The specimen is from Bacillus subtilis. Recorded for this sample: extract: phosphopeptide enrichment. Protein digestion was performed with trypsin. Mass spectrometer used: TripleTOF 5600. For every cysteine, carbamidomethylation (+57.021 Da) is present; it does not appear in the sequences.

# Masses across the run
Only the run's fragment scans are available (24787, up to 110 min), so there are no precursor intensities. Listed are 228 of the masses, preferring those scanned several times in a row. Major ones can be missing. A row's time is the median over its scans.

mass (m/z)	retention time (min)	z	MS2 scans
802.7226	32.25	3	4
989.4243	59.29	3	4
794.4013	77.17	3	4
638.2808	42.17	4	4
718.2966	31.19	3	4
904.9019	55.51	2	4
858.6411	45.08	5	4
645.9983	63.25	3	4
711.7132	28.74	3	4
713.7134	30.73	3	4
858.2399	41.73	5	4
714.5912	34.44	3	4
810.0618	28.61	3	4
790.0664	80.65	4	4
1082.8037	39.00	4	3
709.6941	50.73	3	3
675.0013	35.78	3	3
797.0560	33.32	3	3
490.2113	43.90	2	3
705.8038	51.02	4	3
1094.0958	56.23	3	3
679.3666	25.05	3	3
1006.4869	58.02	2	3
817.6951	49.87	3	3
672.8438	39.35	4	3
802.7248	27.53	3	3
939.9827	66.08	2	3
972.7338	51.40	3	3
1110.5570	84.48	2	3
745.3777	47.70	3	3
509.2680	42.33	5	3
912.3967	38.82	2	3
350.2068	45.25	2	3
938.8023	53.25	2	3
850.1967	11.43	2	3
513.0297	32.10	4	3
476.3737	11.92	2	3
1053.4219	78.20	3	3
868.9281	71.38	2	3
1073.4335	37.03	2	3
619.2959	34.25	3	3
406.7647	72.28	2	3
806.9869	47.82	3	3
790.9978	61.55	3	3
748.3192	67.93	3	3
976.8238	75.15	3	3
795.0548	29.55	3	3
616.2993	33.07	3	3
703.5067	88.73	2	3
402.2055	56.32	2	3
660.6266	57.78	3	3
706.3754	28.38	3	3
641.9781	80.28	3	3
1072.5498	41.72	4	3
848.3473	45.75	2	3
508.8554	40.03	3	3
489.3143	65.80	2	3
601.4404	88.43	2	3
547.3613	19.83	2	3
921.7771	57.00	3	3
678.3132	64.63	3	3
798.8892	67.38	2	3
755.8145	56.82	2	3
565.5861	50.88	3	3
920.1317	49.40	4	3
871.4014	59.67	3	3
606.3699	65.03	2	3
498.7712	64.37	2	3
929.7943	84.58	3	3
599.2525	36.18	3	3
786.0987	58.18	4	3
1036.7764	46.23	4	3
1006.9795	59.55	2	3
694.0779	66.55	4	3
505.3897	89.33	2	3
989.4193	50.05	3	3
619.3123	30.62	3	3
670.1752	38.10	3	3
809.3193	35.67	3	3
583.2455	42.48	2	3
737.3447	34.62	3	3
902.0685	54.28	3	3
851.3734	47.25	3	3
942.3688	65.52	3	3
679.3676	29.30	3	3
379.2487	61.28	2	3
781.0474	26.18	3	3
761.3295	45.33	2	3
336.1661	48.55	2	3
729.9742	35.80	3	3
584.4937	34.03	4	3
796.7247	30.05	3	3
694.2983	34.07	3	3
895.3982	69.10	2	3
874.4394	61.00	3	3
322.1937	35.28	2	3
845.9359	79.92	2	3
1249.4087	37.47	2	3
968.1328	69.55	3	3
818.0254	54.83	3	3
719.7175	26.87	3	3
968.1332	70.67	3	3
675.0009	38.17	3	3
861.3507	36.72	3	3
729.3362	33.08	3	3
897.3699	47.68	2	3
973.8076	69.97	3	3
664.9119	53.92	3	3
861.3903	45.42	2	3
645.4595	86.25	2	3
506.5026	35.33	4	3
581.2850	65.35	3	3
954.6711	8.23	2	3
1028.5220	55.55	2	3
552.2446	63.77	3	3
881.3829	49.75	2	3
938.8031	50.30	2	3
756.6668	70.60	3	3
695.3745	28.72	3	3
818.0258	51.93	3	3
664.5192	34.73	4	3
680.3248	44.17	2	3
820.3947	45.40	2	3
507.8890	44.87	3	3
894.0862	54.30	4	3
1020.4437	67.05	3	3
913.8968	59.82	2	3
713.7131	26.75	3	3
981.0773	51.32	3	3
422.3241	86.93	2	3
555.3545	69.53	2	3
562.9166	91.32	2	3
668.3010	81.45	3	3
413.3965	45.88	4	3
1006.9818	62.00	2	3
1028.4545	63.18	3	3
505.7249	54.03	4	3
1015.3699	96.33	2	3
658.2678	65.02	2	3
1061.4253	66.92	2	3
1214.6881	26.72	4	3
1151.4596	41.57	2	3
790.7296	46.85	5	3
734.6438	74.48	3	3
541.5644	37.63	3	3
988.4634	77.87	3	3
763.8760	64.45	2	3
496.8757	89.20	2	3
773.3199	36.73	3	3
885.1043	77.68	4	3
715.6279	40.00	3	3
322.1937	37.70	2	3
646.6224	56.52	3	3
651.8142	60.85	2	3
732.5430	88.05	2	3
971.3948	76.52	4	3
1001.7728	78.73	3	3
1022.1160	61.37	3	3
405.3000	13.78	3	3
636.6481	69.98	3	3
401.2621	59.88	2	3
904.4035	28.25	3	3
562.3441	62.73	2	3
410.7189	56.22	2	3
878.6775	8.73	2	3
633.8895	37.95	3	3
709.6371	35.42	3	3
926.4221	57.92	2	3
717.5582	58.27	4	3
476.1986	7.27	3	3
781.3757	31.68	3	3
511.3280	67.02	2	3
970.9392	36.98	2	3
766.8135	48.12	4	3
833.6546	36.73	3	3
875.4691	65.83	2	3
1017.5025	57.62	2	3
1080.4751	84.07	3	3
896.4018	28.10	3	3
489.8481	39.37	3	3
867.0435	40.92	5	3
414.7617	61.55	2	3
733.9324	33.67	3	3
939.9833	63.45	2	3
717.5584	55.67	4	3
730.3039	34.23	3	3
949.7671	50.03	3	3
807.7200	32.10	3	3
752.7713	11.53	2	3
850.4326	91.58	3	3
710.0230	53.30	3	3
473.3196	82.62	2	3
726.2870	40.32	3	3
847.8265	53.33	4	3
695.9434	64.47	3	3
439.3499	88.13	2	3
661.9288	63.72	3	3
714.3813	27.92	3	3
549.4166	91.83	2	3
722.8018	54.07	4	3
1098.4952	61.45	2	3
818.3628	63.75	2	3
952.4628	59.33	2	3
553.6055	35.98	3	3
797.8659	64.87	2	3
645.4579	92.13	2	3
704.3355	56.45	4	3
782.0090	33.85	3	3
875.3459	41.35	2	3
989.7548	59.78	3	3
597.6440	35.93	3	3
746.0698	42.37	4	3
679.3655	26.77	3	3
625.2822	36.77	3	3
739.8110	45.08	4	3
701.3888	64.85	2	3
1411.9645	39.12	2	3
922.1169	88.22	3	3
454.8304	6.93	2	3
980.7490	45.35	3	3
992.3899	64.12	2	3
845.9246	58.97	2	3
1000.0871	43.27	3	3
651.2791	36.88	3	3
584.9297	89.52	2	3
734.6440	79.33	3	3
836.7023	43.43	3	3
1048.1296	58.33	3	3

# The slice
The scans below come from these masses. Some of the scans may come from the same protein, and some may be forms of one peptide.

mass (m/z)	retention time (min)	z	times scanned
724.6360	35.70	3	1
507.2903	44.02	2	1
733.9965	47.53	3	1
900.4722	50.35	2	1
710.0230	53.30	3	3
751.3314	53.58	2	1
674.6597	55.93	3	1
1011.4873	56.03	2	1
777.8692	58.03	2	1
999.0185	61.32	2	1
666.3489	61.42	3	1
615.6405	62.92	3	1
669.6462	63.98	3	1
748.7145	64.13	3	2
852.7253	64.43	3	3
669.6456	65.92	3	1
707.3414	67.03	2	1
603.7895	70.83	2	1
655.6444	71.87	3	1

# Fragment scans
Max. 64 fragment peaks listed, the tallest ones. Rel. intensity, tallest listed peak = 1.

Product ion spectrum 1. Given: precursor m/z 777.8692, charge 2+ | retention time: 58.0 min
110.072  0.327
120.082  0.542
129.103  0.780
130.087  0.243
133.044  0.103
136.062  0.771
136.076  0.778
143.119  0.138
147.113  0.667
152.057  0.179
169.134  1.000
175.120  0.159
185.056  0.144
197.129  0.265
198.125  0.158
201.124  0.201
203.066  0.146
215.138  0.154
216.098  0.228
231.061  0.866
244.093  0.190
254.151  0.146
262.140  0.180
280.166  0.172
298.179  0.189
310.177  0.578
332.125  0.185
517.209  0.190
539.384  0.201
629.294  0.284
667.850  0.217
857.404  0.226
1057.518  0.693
Suggested sequence: DDAPVTVVEFGDYK (90%)
Peak identities: {"immonium F": 120.08, "y1-H2O": 129.10, "y1-NH3": 130.09, "immonium Y": 136.08, "y1": 147.11, "int. PV-CO": 169.13, "int. PV": 197.13, "int. VT": 201.12, "a2": 203.07, "b2": 231.06, "int. PVT-H2O": 280.17, "int. PVT": 298.18, "y2": 310.18, "y5": 629.29, "y7": 857.40, "y9": 1057.52}

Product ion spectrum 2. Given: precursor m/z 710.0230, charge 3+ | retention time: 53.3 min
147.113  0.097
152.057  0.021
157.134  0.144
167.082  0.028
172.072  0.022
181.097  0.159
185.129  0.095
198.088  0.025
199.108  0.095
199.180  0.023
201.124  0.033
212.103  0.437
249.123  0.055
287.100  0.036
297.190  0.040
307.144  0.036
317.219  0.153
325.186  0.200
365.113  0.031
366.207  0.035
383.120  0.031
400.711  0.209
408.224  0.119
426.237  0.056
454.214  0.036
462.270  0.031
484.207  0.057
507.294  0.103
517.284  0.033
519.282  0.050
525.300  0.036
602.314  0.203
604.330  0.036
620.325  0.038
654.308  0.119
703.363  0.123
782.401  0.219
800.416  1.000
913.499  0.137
Suggested sequence: unassigned

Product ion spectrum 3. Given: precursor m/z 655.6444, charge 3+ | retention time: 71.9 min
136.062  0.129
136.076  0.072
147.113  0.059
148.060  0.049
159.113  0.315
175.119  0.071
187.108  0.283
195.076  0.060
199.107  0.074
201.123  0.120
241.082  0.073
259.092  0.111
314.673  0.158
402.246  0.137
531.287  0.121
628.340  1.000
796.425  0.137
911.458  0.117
Suggested sequence: SVEELVADLDS[+79.9663]VPENIR (90%)
Peak identities: {"a2": 159.11, "y1": 175.12, "b2": 187.11, "int. EE-H2O": 241.08, "int. EE": 259.09, "y5 2+": 314.67, "y3": 402.25, "y4": 531.29, "y5": 628.34, "y7-H3PO4": 796.43, "y8-H3PO4": 911.46}

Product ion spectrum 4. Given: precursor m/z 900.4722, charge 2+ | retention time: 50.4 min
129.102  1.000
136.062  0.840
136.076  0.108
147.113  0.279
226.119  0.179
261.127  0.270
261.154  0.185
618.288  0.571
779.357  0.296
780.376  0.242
Suggested sequence: KGYALRMTVDELFEK (60%)
Peak identities: {"y1-H2O": 129.10, "immonium Y": 136.08, "y1": 147.11, "y6": 780.38}

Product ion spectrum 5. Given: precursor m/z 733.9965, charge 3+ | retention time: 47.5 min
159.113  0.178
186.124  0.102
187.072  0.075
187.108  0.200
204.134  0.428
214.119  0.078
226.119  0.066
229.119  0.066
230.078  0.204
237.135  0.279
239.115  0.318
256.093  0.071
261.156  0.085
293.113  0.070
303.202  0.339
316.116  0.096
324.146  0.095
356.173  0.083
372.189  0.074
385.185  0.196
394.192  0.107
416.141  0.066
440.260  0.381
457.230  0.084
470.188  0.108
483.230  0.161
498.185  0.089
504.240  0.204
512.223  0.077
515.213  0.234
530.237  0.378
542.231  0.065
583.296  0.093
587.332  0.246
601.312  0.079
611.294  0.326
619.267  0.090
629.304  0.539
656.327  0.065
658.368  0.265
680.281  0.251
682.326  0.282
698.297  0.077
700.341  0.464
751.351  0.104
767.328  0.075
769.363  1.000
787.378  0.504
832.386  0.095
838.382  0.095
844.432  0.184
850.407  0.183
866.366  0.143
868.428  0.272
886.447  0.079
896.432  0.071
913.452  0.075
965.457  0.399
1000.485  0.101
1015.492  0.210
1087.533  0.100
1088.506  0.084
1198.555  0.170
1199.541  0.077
Suggested sequence: HTFSGVASVESSS[+79.9663]GEAFHVGK (90%)
Peak identities: {"y2-H2O": 186.12, "int. GE": 187.07, "y2-NH3": 187.11, "y2": 204.13, "int. VE": 229.12, "int. HV": 237.14, "b2": 239.12, "y3": 303.20, "int. AFH": 356.17, "b8-H2O 2+": 385.19, "b8 2+": 394.19, "y4": 440.26, "y9-H3PO4 2+": 457.23, "b5-H2O": 512.22, "b5": 530.24, "y5": 587.33, "a6": 601.31, "b6-H2O": 611.29, "b6": 629.30, "y6": 658.37, "b7-H2O": 682.33, "y13-H2O 2+": 698.30, "b7": 700.34, "b8-H2O": 769.36, "b8": 787.38, "y8": 844.43, "b9-H2O": 868.43, "b9": 886.45, "y9-H3PO4": 913.45, "y10-H3PO4": 1000.49, "b10": 1015.49}

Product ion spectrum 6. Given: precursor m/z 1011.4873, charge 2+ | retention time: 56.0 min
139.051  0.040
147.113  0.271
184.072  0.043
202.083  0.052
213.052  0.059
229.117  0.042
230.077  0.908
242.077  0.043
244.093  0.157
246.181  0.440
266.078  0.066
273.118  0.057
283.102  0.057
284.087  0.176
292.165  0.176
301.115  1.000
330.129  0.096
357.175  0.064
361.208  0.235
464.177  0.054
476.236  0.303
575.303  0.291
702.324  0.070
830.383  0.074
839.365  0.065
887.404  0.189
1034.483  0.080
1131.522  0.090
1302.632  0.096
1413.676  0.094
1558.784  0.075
Suggested sequence: NDAYKQEELDQIVDDVK (99%)
Peak identities: {"y1": 147.11, "a2": 202.08, "b2-NH3": 213.05, "int. LD": 229.12, "b2": 230.08, "int. DQ": 244.09, "y2": 246.18, "a3": 273.12, "b3-H2O": 283.10, "b3-NH3": 284.09, "int. YK": 292.17, "b3": 301.12, "int. VDD": 330.13, "int. LDQ": 357.18, "y3": 361.21, "b4": 464.18, "y4": 476.24, "y5": 575.30, "b6-H2O": 702.32, "y11": 1302.63, "y12-NH3": 1413.68, "y13": 1558.78}

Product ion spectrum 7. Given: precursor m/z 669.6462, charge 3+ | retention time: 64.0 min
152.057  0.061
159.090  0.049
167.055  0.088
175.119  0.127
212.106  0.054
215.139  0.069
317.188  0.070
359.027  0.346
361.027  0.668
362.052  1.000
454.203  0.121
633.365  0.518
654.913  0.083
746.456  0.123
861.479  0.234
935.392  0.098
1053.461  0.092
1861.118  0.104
Suggested sequence: HTSQPADDT[+79.9663]LDIPTFLR (85%)
Peak identities: {"y1": 175.12, "y5 2+": 317.19, "b4": 454.20, "y5": 633.37, "y6": 746.46, "y7": 861.48, "b9-H3PO4": 935.39}

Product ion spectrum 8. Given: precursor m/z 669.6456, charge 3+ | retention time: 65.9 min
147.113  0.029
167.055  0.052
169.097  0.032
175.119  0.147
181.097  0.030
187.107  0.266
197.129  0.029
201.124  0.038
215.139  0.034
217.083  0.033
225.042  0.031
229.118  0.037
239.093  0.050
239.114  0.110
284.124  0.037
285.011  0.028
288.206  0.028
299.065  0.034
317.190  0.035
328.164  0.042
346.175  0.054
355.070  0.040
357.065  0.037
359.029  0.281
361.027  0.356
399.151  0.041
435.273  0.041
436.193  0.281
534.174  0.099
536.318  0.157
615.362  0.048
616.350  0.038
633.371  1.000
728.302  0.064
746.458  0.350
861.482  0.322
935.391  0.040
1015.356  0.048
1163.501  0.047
Same precursor as scan 7, but 2 min later. A modification may sit on another residue here, which would move the fragments between the two sites. Shared peaks include scan 7's y1, y5, y5 2+, y6 and y7.
Suggested sequence: HTS[+79.9663]QPADDTLDIPTFLR (90%)
Peak identities: {"int. PA": 169.10, "y1": 175.12, "int. TL-H2O": 197.13, "int. LD-CO": 201.12, "int. TL": 215.14, "int. DT": 217.08, "int. LD": 229.12, "b2": 239.11, "int. PAD": 284.12, "y2": 288.21, "y5 2+": 317.19, "int. PTF-H2O": 328.16, "int. PTF": 346.18, "int. PADD": 399.15, "y3": 435.27, "b4-H3PO4": 436.19, "b4": 534.17, "y4": 536.32, "y5-H2O": 615.36, "y5-NH3": 616.35, "y5": 633.37, "y6": 746.46, "y7": 861.48, "b9-H3PO4": 935.39, "b9-H2O": 1015.36, "b11-H3PO4": 1163.50}

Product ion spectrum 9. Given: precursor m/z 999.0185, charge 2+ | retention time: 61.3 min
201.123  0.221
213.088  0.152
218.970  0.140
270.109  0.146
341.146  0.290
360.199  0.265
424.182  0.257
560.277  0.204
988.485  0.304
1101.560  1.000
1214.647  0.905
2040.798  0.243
Suggested sequence: DLPDGATIILTNNVAEQGR (90%)
Peak identities: {"a2": 201.12, "int. PD": 213.09, "int. PDG": 270.11, "int. PDGA": 341.15, "y3": 360.20, "y5": 560.28, "y9": 988.49, "y10": 1101.56, "y11": 1214.65}

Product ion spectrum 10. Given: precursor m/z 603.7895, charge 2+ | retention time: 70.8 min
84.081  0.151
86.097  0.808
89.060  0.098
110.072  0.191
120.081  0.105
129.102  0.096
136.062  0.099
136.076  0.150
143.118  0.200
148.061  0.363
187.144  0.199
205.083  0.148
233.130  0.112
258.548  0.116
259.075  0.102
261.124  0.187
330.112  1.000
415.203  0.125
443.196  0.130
Suggested sequence: [-17.0265]-QM[+15.9949]ALLPYVSGE (99%)
Peak identities: {"immonium L/I": 86.10, "immonium Y": 136.08, "y1": 148.06, "y2": 205.08, "int. PY-CO": 233.13, "b2": 259.08, "int. PY": 261.12, "b3": 330.11, "a4": 415.20, "b4": 443.20}

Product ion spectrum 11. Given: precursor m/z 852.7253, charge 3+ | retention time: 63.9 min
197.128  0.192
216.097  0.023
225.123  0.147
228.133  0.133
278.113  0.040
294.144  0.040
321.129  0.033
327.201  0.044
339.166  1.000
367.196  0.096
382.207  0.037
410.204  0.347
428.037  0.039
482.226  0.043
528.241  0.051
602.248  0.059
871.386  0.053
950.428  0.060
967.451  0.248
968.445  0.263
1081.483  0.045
Suggested sequence: none found

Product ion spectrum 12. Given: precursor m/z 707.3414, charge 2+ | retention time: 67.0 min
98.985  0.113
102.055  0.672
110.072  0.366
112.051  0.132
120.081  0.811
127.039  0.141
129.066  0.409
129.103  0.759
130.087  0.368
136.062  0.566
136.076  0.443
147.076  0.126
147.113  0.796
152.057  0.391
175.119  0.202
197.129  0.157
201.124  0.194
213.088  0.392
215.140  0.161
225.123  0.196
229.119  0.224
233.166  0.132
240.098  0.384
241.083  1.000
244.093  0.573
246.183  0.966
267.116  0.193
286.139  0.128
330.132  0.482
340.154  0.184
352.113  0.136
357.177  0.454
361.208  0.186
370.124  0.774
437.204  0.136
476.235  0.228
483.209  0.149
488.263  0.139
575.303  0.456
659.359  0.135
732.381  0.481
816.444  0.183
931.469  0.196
Against scan 6, the neutral mass is about 608.29 Da lighter. The peaks in common include that scan's y1, y2, y3, y4 and y5.
Suggested sequence: [-17.0265]-QEELDQIVDDVK (99%)
Peak identities: {"immonium E": 102.06, "y1-H2O": 129.10, "y1-NH3": 130.09, "y1": 147.11, "a2": 213.09, "b2": 241.08, "y2": 246.18, "int. VDD": 330.13, "b3-H2O": 352.11, "int. LDQ": 357.18, "y3": 361.21, "b3": 370.12, "y4": 476.24, "b4": 483.21, "y5": 575.30, "y7": 816.44, "y8": 931.47}

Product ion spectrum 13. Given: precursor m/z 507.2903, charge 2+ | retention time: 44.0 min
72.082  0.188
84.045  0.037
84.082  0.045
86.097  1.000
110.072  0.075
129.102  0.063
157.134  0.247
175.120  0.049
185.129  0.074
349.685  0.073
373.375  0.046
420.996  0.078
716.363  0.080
Suggested sequence: ALIQEIGNR (90%)
Peak identities: {"immonium E-H2O": 84.05, "immonium L/I": 86.10, "a2": 157.13, "y1": 175.12, "b2": 185.13, "y6-H2O 2+": 349.69, "y6": 716.36}

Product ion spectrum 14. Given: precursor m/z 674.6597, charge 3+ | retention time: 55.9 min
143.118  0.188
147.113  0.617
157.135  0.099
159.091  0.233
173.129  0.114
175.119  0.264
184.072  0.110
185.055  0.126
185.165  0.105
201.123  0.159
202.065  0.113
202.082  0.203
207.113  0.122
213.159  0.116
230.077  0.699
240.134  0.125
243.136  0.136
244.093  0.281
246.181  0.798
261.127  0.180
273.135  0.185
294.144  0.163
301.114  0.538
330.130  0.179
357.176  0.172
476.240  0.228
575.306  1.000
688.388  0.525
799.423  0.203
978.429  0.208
The same neutral mass as scan 6, at another charge and at about the same time. Shared peaks include that scan's b2, b3, y1, y2, y4 and y5.
Suggested sequence: NDAYKQEELDQIVDDVK (99%)
Peak identities: {"y1": 147.11, "int. IV-CO": 185.17, "a2": 202.08, "int. IV": 213.16, "b2": 230.08, "int. EL": 243.14, "int. DQ": 244.09, "y2": 246.18, "b3": 301.11, "int. VDD": 330.13, "int. LDQ": 357.18, "y4": 476.24, "y5": 575.31, "y6": 688.39, "y7-NH3": 799.42}

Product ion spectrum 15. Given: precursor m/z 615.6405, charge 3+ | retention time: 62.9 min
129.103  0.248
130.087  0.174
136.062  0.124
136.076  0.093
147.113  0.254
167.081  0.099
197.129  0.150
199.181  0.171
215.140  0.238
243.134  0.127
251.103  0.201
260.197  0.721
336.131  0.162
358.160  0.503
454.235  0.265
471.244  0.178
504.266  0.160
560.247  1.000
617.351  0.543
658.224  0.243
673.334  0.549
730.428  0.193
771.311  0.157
Suggested sequence: EIS[+79.9663]EHIPSAALIEDIK (80%); alternatively EISEHIPS[+79.9663]AALIEDIK (10%)
Peak identities (top candidate): {"y1-H2O": 129.10, "y1-NH3": 130.09, "y1": 147.11, "a2": 215.14, "b2": 243.13, "y2": 260.20, "int. IED": 358.16, "int. LIED": 471.24, "y4": 504.27, "y5": 617.35, "b5-H2O": 658.22, "y6": 730.43, "b6-H2O": 771.31}

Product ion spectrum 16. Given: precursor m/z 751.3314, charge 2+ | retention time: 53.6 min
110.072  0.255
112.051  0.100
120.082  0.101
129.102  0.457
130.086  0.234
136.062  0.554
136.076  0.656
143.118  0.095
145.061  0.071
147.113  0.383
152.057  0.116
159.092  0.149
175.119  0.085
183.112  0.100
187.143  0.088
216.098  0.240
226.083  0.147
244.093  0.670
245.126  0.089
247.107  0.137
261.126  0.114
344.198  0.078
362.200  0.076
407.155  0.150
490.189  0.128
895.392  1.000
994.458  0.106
Suggested sequence: NEYTVPFVCGCR (90%)
Peak identities: {"immonium F": 120.08, "immonium Y": 136.08, "y1": 175.12, "a2": 216.10, "b2-H2O": 226.08, "b2": 244.09, "int. PF": 245.13, "int. VPF": 344.20, "b3": 407.16, "b4-H2O": 490.19, "y7": 895.39, "y8": 994.46}

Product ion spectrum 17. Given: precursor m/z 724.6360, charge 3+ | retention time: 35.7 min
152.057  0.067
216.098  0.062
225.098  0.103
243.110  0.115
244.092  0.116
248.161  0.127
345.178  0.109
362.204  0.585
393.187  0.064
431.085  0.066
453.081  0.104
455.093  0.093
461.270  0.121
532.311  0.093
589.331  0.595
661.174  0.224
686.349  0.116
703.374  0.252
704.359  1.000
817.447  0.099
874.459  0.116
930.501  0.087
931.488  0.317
Suggested sequence: no peptide assigned

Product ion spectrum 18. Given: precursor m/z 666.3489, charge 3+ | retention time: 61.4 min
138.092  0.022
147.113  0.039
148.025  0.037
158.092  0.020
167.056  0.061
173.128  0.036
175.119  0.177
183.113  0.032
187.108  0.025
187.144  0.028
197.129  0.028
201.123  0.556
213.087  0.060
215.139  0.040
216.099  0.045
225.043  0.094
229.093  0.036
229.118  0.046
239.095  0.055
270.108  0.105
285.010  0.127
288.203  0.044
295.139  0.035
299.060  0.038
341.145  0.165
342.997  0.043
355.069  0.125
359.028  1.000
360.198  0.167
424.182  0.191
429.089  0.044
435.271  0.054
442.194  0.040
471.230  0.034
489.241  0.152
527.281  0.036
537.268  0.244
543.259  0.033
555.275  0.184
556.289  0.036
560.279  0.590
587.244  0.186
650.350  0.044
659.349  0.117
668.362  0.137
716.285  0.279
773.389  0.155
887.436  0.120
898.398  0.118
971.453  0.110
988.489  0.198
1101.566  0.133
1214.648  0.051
The same neutral mass as scan 9, at another charge and at about the same time. Shared peaks include scan 9's y3, y5, y9, y10 and y11.
Suggested sequence: DLPDGATIILTNNVAEQGR (99%)
Peak identities: {"y1-NH3": 158.09, "y1": 175.12, "int. TI-CO": 187.14, "int. TI-H2O": 197.13, "a2": 201.12, "int. PD": 213.09, "int. TI": 215.14, "int. TN": 216.10, "int. NN": 229.09, "b2": 229.12, "int. PDG": 270.11, "int. PDGA": 341.15, "y3": 360.20, "int. PDGAT": 442.19, "y4-H2O": 471.23, "y4": 489.24, "y5-NH3": 543.26, "int. PDGATI": 555.28, "y5": 560.28, "y6": 659.35, "y7": 773.39, "y8": 887.44, "y9-NH3": 971.45, "y9": 988.49, "y10": 1101.57, "y11": 1214.65}

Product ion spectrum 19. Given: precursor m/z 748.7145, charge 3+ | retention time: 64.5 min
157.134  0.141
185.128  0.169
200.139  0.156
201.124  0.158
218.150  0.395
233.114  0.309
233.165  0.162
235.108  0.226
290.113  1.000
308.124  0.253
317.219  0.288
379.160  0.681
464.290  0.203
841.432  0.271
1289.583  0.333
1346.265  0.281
Suggested sequence: GSYAIALFDNDNRETIFVAK (90%)
Peak identities: {"int. AI-CO": 157.13, "int. AI": 185.13, "y2-H2O": 200.14, "y2-NH3": 201.12, "y2": 218.15, "int. YA": 235.11, "b3-H2O": 290.11, "b3": 308.12, "y3": 317.22, "b4": 379.16, "y4": 464.29, "y14 2+": 841.43}

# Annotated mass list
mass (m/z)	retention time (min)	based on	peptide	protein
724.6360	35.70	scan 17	no label	-
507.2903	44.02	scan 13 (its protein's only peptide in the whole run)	ALIQEIGNR	narJ (rests on one peptide)
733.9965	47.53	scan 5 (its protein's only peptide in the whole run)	HTFSGVASVESSS[+79.9663]GEAFHVGK	AHSG of Bos taurus, a contaminant (rests on one peptide)
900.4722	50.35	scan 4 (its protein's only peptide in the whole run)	KGYALRMTVDELFEK (uncertain)	yybE, if the peptide is right (rests on one peptide)
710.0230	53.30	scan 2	no label	-
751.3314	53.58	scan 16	NEYTVPFVCGCR	pdxS
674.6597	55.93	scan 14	NDAYKQEELDQIVDDVK	ldh
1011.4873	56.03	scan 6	NDAYKQEELDQIVDDVK	ldh
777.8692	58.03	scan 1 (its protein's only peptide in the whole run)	DDAPVTVVEFGDYK	bdbD (rests on one peptide)
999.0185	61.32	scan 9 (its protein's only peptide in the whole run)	DLPDGATIILTNNVAEQGR	metQ (rests on one peptide)
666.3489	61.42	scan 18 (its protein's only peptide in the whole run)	DLPDGATIILTNNVAEQGR	metQ (rests on one peptide)
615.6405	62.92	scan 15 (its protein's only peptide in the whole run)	EIS[+79.9663]EHIPSAALIEDIK (site uncertain)	rpsI (rests on one peptide)
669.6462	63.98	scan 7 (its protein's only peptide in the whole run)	HTSQPADDT[+79.9663]LDIPTFLR	ftsZ (rests on one peptide)
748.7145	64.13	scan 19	GSYAIALFDNDNRETIFVAK	glmS
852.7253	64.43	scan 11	no label	-
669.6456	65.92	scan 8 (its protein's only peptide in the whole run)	HTS[+79.9663]QPADDTLDIPTFLR	ftsZ (rests on one peptide)
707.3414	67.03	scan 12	[-17.0265]-QEELDQIVDDVK	ldh
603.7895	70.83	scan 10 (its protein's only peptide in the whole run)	[-17.0265]-QM[+15.9949]ALLPYVSGE	rpsR (rests on one peptide)
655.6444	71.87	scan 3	SVEELVADLDS[+79.9663]VPENIR	sodA

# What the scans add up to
- Scans 6, 12 and 14: 2 peptides of L-lactate dehydrogenase (ldh, P13714). These scans cover residues 203-219 of its 320 residues.